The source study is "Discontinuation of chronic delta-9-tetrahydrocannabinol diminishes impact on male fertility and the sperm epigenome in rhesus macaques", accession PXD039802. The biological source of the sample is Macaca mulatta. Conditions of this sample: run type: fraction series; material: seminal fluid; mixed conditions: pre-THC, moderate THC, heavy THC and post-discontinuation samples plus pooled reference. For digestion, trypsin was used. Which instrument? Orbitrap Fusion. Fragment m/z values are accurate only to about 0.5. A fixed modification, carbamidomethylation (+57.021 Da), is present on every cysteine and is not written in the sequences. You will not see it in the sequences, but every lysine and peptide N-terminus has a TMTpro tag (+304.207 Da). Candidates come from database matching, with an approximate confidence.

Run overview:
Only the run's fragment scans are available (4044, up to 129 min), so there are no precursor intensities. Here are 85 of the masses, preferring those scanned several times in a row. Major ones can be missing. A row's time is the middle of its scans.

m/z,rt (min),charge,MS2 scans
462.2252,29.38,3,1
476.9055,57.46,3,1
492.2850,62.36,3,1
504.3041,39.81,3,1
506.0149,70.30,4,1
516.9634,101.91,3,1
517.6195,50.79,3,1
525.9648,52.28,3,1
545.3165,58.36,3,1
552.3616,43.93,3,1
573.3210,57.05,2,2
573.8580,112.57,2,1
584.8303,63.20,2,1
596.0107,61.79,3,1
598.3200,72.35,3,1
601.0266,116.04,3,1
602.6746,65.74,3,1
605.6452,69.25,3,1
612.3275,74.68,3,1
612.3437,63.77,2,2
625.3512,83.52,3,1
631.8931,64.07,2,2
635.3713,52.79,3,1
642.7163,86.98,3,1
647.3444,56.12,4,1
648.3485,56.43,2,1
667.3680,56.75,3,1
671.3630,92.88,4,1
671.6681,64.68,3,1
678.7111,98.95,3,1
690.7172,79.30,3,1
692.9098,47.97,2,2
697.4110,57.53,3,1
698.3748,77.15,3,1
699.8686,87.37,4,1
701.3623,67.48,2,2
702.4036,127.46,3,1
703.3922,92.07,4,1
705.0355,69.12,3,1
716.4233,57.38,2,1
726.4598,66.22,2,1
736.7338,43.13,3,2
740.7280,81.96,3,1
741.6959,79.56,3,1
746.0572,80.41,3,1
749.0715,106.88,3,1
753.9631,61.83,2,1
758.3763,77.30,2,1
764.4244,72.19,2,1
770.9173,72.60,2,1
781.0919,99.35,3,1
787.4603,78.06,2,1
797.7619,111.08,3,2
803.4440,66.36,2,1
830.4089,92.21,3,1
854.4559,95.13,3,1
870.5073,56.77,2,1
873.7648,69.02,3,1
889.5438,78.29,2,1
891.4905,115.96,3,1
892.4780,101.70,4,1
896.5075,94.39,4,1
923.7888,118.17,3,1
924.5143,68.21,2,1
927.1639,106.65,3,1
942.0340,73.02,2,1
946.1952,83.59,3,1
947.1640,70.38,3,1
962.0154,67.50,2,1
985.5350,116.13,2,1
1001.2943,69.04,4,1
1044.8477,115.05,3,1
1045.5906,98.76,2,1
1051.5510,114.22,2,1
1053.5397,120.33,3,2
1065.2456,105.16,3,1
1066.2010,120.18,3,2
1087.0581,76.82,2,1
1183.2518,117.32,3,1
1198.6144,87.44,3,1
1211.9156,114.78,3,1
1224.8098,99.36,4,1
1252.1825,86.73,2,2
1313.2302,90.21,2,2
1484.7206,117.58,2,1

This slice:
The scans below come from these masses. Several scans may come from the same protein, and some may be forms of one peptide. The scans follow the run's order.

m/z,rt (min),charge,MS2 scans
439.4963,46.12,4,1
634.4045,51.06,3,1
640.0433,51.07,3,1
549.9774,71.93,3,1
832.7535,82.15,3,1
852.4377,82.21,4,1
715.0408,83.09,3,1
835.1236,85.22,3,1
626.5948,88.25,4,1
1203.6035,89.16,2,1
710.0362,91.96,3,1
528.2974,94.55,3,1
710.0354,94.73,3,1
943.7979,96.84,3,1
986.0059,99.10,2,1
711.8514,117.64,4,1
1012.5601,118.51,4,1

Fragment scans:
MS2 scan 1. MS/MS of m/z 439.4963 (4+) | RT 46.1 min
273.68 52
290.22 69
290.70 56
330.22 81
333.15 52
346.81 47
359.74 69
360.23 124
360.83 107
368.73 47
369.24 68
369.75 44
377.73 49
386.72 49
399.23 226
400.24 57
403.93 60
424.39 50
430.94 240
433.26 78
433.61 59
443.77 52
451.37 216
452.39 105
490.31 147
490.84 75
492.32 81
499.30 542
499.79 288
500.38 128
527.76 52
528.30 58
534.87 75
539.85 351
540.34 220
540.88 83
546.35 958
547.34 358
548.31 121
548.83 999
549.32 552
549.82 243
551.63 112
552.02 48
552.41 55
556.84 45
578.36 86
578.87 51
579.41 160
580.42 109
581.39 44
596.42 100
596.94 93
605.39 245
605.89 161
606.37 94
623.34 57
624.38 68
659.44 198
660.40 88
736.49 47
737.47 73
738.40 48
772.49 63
Ions assigned:
ion	m/z
y3	399.23
y4	546.35
y5	659.44
y5^2	330.22
y7^2	443.77
y8^2	492.32
y10^2	578.36
b5	772.49
b7^2	499.30
b8^2	548.83
b9^2	605.39
b8-H2O^2	539.85
b9-H2O^2	596.42
y3 13C	400.24
y4 13C	547.34
y5 13C	660.40
Rank 1: ASHTAPQVLFSHR
Posterior probability: 90%

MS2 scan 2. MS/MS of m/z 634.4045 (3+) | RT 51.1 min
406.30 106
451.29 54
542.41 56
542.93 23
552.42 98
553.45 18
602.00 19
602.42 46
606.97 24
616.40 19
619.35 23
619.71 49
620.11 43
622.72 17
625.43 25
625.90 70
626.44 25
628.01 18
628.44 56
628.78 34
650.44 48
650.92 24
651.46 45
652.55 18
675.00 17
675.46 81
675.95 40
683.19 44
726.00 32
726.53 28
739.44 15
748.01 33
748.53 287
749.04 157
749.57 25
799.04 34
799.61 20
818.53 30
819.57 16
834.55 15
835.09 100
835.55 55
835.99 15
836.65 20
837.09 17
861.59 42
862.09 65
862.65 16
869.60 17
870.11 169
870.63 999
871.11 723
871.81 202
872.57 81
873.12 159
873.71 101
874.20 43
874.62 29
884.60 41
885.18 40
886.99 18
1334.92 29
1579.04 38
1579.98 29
Ions assigned:
ion	m/z
y1	451.29
y2	552.42
y4^2	542.41
y5^2	606.97
y6^2	650.44
y8^2	748.53
b1	406.30
b3	602.42
b5	818.53
b6^2	625.90
b7^2	675.46
b8^2	726.00
p-H2O^3	628.44
y2 13C	553.45
b5 13C	819.57
Rank 1: TPVSEKVTK
Posterior probability: 99%

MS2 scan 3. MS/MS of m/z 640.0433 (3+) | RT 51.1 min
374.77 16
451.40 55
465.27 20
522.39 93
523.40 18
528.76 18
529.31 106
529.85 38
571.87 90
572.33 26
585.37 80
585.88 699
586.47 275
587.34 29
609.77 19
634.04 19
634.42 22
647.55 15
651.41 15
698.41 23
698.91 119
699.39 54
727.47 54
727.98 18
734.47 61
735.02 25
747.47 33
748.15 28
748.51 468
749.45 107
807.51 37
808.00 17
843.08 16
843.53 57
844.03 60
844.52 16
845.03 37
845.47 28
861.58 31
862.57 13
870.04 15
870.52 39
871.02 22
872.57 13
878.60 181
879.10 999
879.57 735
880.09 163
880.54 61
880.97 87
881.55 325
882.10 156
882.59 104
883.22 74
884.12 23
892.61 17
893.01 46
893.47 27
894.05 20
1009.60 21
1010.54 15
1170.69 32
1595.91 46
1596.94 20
Ions assigned:
ion	m/z
y1	451.40
y2	522.39
y4	748.51
y5	861.58
y7^2	727.47
b1	465.27
b3^2	529.31
b4	1170.69
b4^2	585.88
b6^2	698.91
b7^2	734.47
y5-H2O	843.53
y2 13C	523.40
y4 13C	749.45
y5 13C	862.57
Rank 1: CCKLPEAK
Posterior probability: 99%

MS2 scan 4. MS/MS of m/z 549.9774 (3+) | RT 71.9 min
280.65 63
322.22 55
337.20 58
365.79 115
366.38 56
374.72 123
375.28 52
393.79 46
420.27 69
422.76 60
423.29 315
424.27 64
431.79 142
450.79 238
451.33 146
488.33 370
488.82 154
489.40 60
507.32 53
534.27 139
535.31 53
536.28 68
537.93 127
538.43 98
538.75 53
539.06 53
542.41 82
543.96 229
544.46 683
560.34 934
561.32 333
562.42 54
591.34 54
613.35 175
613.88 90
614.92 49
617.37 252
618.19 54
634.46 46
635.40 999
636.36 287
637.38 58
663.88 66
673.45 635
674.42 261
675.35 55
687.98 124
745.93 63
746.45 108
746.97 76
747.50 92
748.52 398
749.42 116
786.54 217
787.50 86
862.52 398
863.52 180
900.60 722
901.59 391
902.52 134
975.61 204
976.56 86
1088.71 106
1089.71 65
Ions assigned:
ion	m/z
y2	322.22
y3	423.29
y4	560.34
y5	673.45
y5^2	337.20
y6	786.54
y6^2	393.79
y7	900.60
y7^2	450.79
y8^2	507.32
b1	420.27
b2	534.27
b3	635.40
b4	748.52
b5	862.52
b5^2	431.79
b6	975.61
b6^2	488.33
b7	1088.71
b8^2	613.35
b9^2	663.88
y4-H2O	542.41
b3-H2O	617.37
b5-H2O^2	422.76
y3 13C	424.27
b2 13C	535.31
y4 13C	561.32
b3-H2O 13C	618.19
b3 13C	636.36
y5 13C	674.42
b4 13C	749.42
y6 13C	787.50
b5 13C	863.52
y7 13C	901.59
b6 13C	976.56
b7 13C	1089.71
Rank 1: DNTINLIHTFR
Posterior probability: 99%

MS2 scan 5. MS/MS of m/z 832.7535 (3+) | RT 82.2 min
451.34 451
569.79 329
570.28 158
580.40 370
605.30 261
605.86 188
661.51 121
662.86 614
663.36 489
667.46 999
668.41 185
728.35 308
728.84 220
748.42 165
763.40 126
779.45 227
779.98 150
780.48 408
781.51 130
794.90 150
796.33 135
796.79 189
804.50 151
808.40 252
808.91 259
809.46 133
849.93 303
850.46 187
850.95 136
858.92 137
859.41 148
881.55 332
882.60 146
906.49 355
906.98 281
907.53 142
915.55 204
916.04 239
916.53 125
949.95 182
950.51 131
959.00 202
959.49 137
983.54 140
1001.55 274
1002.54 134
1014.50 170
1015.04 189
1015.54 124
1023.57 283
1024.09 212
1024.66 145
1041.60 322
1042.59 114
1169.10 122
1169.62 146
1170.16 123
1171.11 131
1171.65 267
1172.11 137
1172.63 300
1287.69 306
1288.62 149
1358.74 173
Ions assigned:
ion	m/z
y1	451.34
y2	580.40
y3	667.46
y4	780.48
y5	881.55
y6	1041.60
y7	1172.63
y8	1287.69
y9	1358.74
y10^2	748.42
b6	1001.55
b7^2	569.79
b8^2	605.30
b9^2	662.86
b10^2	728.35
b11^2	808.40
b12^2	858.92
b13^2	915.55
b14^2	959.00
b6-H2O	983.54
b12-H2O^2	849.93
b13-H2O^2	906.49
b14-H2O^2	949.95
b15-H2O^2	1014.50
b15^2 or y6-H2O	1023.57
y3 13C	668.41
y4 13C	781.51
y5 13C	882.60
b6 13C	1002.54
y6 13C	1042.59
y8 13C	1288.62
Rank 1: AETFTFHADMCTLSEK
Posterior probability: 99%

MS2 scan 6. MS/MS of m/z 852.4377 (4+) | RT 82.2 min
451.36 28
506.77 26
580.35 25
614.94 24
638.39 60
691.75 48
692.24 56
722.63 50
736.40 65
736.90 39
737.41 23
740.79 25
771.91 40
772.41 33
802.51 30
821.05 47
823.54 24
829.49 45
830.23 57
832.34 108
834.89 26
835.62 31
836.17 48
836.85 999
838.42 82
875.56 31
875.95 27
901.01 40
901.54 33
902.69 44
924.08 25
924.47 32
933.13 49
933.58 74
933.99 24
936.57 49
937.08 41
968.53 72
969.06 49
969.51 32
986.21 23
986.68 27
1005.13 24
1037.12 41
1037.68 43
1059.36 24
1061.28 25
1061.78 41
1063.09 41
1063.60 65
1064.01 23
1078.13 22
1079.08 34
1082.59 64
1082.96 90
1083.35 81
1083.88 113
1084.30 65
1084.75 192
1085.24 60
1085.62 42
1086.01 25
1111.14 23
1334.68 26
Ions assigned:
ion	m/z
y1	451.36
y2	580.35
y10^2	933.13
y11^2	968.53
y12^2	1037.12
b3	638.39
b5	838.42
b9	1334.68
b10^2	736.40
b11^2	771.91
b12^2	829.49
Rank 1: AFN(deam)AETFTFHADM(ox)CTLSEKEK
Posterior probability: 95%

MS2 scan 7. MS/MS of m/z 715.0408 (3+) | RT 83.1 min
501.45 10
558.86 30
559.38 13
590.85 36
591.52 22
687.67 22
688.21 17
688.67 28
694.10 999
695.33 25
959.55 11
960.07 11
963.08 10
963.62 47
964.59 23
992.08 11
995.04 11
Ions assigned:
ion	m/z
y6	687.67
y8	963.62
b7^2	590.85
y8 13C	964.59
Rank 1: RM(ox)PCAEDYLSVVLNR
Posterior probability: 60%

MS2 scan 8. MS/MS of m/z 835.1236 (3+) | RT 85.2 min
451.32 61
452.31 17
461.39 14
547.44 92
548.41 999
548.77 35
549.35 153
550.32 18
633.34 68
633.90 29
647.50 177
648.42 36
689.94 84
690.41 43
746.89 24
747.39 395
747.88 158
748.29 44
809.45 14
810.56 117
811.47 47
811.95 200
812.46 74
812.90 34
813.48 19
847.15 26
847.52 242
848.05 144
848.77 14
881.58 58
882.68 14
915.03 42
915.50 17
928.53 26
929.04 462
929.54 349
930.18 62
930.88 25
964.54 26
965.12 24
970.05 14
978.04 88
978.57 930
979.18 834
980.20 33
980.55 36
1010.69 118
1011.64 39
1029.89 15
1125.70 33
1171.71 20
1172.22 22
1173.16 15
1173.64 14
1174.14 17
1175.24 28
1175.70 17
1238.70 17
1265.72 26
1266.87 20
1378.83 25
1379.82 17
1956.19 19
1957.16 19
Ions assigned:
ion	m/z
y1	451.32
y2	548.41
y3	647.50
y4	810.56
y5	881.58
y6	1010.69
y7	1125.70
y8	1238.70
b1	461.39
b8	1265.72
b8^2	633.34
b9	1378.83
b9^2	689.94
b10^2	747.39
b11^2	811.95
b13^2	929.04
b14^2	978.57
y14-H2O^2	964.54
b12^2 or b4-H2O	847.52
y1 13C	452.31
y3 13C	648.42
y4 13C	811.47
y5 13C	882.68
y6 13C	1011.64
b8 13C	1266.87
b9 13C	1379.82
Rank 1: RPCFSALELDEAYVPK
Posterior probability: 99%

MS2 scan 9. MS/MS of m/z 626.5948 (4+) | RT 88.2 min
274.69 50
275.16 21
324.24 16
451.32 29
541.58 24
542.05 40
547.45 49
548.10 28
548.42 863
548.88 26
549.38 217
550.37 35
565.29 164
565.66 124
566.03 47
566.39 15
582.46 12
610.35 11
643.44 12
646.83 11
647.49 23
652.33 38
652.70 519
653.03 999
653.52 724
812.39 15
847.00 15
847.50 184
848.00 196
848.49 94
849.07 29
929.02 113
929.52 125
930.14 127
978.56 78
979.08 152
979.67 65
Same neutral mass as scan 8, at another charge, but 3 min later. Recurring here: that scan's b13^2, b14^2, y1, y2 and y3.
Ions assigned:
ion	m/z
y1	451.32
y2	548.42
y2^2	274.69
y3	647.49
b13^2	929.02
b14^2	978.56
b12^2 or b4-H2O	847.50
Rank 1: RPCFSALELDEAYVPK
Posterior probability: 90%

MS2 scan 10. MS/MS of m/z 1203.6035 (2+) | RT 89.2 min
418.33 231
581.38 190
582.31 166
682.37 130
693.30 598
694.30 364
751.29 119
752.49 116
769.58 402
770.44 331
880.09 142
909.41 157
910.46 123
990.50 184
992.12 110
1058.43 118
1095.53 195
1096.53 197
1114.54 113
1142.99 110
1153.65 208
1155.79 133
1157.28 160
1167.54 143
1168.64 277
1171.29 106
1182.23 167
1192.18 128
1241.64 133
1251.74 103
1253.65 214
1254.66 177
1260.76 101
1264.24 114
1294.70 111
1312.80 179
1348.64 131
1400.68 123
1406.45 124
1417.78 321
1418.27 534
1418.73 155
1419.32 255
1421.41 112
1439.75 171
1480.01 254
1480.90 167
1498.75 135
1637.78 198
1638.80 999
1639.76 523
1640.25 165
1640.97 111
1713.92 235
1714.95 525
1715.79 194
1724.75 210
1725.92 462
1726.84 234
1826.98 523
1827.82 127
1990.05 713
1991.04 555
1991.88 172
Ions assigned:
ion	m/z
y6	693.30
y8	909.41
y10	1095.53
y12	1253.65
y13	1439.75
y15	1637.78
y16	1724.75
b1	418.33
b2	581.38
b3	682.37
b4	769.58
b7	1153.65
b13	1713.92
y9-H2O	990.50
y12 13C	1254.66
Rank 1: IYTSPTWSASVTDSSWSAR
Posterior probability: 99%

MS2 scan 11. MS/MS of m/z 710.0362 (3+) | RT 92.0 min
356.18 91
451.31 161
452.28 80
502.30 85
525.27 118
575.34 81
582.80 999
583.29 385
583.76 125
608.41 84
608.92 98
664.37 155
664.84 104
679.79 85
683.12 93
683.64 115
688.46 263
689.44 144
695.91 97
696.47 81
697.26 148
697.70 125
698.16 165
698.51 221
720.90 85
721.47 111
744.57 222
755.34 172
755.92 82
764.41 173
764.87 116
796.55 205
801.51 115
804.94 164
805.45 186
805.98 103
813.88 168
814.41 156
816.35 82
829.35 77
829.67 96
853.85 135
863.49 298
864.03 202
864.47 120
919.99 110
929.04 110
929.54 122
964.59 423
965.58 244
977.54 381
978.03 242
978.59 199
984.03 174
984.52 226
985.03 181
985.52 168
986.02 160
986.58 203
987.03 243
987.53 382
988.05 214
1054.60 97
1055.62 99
Ions assigned:
ion	m/z
y4	502.30
y6	688.46
y7	801.51
y8	964.59
b6^2	525.27
b7^2	582.80
b8^2	664.37
b10^2	764.41
b11^2	813.88
b12^2	863.49
b13^2	919.99
b14^2	977.54
b2-NH3	575.34
y8 13C	965.58
Rank 1: RMPCAEDYLSVVLN(deam)R
Posterior probability: 95%

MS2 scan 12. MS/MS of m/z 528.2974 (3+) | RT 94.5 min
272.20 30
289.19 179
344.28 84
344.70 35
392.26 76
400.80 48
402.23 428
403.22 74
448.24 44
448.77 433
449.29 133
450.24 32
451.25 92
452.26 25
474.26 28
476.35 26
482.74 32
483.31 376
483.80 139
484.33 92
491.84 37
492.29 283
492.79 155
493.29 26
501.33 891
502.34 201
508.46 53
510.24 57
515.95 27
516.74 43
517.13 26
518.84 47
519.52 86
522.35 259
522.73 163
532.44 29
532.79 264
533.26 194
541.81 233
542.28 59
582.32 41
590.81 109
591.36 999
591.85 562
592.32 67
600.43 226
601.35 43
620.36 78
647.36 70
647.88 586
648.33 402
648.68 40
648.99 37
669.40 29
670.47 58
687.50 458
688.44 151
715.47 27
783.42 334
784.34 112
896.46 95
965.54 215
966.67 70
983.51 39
Ions assigned:
ion	m/z
y2	289.19
y3	402.23
y4	501.33
y5	600.43
y6	687.50
y6^2	344.28
y7^2	400.80
b3	620.36
b4	783.42
b5	896.46
b5^2	448.77
b6	983.51
b6^2	492.29
b7^2	541.81
b8^2	591.36
b9^2	647.88
y2-NH3	272.20
y6-H2O	669.40
y6-NH3	670.47
b6-H2O	965.54
b7-H2O^2	532.79
y4-H2O or b6-H2O^2	483.31
p-H2O^3	522.35
y3 13C	403.22
y4 13C	502.34
y5 13C	601.35
y6 13C	688.44
b4 13C	784.34
b6-H2O 13C	966.67
Rank 1: AEDYLSVVLNR
Posterior probability: 99%

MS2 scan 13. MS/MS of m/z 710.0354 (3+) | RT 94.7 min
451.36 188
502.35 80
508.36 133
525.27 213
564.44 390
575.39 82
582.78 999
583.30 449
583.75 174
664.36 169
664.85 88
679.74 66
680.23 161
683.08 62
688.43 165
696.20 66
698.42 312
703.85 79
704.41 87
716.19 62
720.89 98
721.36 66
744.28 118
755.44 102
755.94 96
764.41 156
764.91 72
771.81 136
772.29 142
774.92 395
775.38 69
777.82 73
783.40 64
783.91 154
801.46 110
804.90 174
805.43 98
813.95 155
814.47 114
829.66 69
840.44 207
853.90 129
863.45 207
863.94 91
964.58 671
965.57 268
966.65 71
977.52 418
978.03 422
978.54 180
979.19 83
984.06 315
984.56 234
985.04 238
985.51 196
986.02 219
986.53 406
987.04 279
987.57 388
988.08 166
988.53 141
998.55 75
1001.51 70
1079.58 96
The same precursor as scan 11, but 3 min later. Shared peaks include that scan's b10^2, b11^2, b12^2, b14^2, y4, y6, y7 and y8.
Ions assigned:
ion	m/z
y4	502.35
y6	688.43
y7	801.46
y8	964.58
y9	1079.58
b6^2	525.27
b7^2	582.78
b8^2	664.36
b10^2	764.41
b11^2	813.95
b12^2	863.45
b14^2	977.52
y7-H2O	783.40
b2-NH3	575.39
a2	564.44
y8 13C	965.57
Rank 1: RMPCAEDYLSVVLN(deam)R
Posterior probability: 95%

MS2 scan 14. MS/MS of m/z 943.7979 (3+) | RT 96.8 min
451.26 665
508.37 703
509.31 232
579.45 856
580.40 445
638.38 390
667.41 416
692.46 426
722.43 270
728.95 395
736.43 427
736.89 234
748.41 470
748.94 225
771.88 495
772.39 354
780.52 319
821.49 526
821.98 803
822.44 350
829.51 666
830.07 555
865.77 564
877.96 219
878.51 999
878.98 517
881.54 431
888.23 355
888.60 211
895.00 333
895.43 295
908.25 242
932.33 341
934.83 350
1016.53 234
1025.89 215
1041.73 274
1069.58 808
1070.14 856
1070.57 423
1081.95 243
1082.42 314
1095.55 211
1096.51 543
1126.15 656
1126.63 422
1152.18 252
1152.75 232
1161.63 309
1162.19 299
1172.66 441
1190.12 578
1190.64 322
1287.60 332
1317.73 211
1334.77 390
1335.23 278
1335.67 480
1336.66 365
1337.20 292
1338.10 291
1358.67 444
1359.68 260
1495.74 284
Compared with scan 5, the neutral mass is about 333.13 Da heavier. Recurring here: scan 5's y3, y4, y5, y6, y7, y8, y9 and y10^2. Shifted by that mass, divided by the ion's charge: scan 5's b6 to 1334.77 (b9 here), b7^2 to 736.43 (b10^2 here), b8^2 to 771.88 (b11^2 here), b9^2 to 829.51 (b12^2 here), b10^2 to 895.00 (b13^2 here).
Ions assigned:
ion	m/z
y1	451.26
y2	580.40
y3	667.41
y4	780.52
y5	881.54
y6	1041.73
y7	1172.66
y8	1287.60
y9	1358.67
y10	1495.74
y10^2	748.41
y11^2	821.98
y16^2	1096.51
b3	638.38
b9	1334.77
b10^2	736.43
b11^2	771.88
b12^2	829.51
b13^2	895.00
b15^2	1025.89
b16^2	1082.42
b18^2	1190.12
b15-H2O^2	1016.53
y9 13C	1359.68
Rank 1: AFN(deam)AETFTFHADMCTLSEK
Posterior probability: 95%

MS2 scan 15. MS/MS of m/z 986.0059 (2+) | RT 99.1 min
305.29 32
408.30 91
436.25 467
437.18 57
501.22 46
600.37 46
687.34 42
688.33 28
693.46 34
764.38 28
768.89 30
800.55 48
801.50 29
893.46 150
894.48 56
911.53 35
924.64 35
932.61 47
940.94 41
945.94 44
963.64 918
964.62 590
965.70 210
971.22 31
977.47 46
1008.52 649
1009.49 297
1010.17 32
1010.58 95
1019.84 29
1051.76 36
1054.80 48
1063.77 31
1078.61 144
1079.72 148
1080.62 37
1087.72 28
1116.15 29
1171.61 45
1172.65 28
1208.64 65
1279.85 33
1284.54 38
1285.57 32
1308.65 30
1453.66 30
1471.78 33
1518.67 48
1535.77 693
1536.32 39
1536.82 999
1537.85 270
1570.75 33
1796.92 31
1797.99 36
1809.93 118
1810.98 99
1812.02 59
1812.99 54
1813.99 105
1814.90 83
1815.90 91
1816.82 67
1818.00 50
Relative to scan 12, this peptide measures about 388.13 Da heavier. Shared peaks include that scan's y4, y5 and y6. Shifted by that mass: scan 12's b3 to 1008.52 (b6 here), b4 to 1171.61 (b7 here), b5 to 1284.54 (b8 here).
Ions assigned:
ion	m/z
y4	501.22
y5	600.37
y6	687.34
y7	800.55
y8	963.64
y9	1078.61
y13	1535.77
b1	436.25
b3	693.46
b4	764.38
b5	893.46
b6	1008.52
b7	1171.61
b8	1284.54
b13	1796.92
y13-NH3	1518.67
b10-NH3	1453.66
a1	408.30
b1 13C	437.18
y7 13C	801.50
b5 13C	894.48
y8 13C	964.62
b6 13C	1009.49
b7 13C	1172.65
b8 13C	1285.57
b13 13C	1797.99
Rank 1: MPCAEDYLSVVLNR
Posterior probability: 99%

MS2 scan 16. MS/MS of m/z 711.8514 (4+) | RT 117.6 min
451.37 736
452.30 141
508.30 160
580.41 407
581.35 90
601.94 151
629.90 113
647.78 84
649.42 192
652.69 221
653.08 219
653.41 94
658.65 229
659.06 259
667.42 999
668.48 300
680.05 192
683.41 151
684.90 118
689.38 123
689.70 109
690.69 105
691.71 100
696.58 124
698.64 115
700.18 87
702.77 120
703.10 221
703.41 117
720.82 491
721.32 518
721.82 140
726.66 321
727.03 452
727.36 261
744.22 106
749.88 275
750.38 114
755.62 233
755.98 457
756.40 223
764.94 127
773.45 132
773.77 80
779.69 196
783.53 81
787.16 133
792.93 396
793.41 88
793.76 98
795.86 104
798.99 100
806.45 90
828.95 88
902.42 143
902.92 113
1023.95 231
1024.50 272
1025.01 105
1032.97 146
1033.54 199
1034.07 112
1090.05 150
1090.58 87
Compared with scan 14, this peptide measures about 15.00 Da heavier. Recurring here: scan 14's y1, y2 and y3. Shifted by that mass, divided by the ion's charge: scan 14's b13^2 to 902.42, b15^2 to 1032.97.
Ions assigned:
ion	m/z
y1	451.37
y2	580.41
y3	667.42
b12^2	828.95
b13^2	902.42
b15^2	1032.97
y3-H2O	649.42
b10-H2O^2	727.03
y1 13C	452.30
y2 13C	581.35
y3 13C	668.48
Rank 1: AFNAETFTFHADM(ox)CTLSEK
Posterior probability: 90%

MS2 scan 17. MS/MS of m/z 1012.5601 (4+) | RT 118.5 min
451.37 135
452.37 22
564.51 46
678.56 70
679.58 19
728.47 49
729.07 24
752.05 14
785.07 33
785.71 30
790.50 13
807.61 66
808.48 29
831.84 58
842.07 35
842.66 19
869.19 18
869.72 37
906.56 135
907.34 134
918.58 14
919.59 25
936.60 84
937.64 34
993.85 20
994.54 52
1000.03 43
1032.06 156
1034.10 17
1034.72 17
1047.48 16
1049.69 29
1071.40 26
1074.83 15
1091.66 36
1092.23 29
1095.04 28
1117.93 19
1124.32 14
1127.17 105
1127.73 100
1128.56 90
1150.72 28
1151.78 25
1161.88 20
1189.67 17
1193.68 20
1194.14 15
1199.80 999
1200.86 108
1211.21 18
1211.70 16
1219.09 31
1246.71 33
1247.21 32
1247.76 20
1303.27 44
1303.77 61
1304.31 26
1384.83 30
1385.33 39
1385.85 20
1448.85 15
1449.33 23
Ions assigned:
ion	m/z
y1	451.37
y2	564.51
y3	678.56
y4	807.61
y5	936.60
y6	1049.69
y7	1150.72
b7^2	728.47
b8^2	785.07
b9^2	842.07
b10^2	906.56
b14^2	1091.66
b15^2	1127.17
b18^2	1246.71
b19^2	1303.27
b20^2	1384.83
y5-NH3	919.59
y1 13C	452.37
y3 13C	679.58
y4 13C	808.48
y5 13C	937.64
y7 13C	1151.78
Rank 1: YIKDDVILNEPSADAPAALYQTIEENIK isolated at M+1
Posterior probability: 70%
Alternative assignments: YIKDDVILNEPSADAPAALYQ(deam)TIEENIK (10%)

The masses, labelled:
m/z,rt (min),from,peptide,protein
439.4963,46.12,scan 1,ASHTAPQVLFSHR,ARPC2
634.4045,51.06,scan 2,TPVSEKVTK,ALB
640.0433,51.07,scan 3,CCKLPEAK,ALB
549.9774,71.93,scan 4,DNTINLIHTFR,ARPC2
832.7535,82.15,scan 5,AETFTFHADMCTLSEK,ALB
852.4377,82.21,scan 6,AFN(deam)AETFTFHADM(ox)CTLSEKEK,ALB
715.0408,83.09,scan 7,RM(ox)PCAEDYLSVVLNR (uncertain),"ALB, if the peptide is right"
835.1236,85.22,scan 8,RPCFSALELDEAYVPK,ALB
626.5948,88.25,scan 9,RPCFSALELDEAYVPK,ALB
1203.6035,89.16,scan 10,IYTSPTWSASVTDSSWSAR,LGALS3BP
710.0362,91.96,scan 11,RMPCAEDYLSVVLN(deam)R,ALB
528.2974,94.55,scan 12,AEDYLSVVLNR,ALB
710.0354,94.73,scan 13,RMPCAEDYLSVVLN(deam)R,ALB
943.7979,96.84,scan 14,AFN(deam)AETFTFHADMCTLSEK,ALB
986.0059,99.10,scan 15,MPCAEDYLSVVLNR,ALB
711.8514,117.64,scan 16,AFNAETFTFHADM(ox)CTLSEK,ALB
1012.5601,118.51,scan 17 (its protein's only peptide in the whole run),YIKDDVILNEPSADAPAALYQTIEENIK isolated at M+1 (uncertain),"ITM2B, if the peptide is right (rests on one peptide)"

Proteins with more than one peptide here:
- Scans 1 and 4: 2 peptides of Actin-related protein 2/3 complex subunit 2 (ARPC2, F6UW78). These scans cover residues 191-203 and 238-248 of its 603 residues.
- Scans 2, 3, 5, 6, 8, 9, 11, 12, 13, 14, 15 and 16: 9 peptides of Albumin (ALB, Q28522). These scans cover residues 453-475, 483-491 and 501-537 of its 600 residues. Scan 7 may belong here too.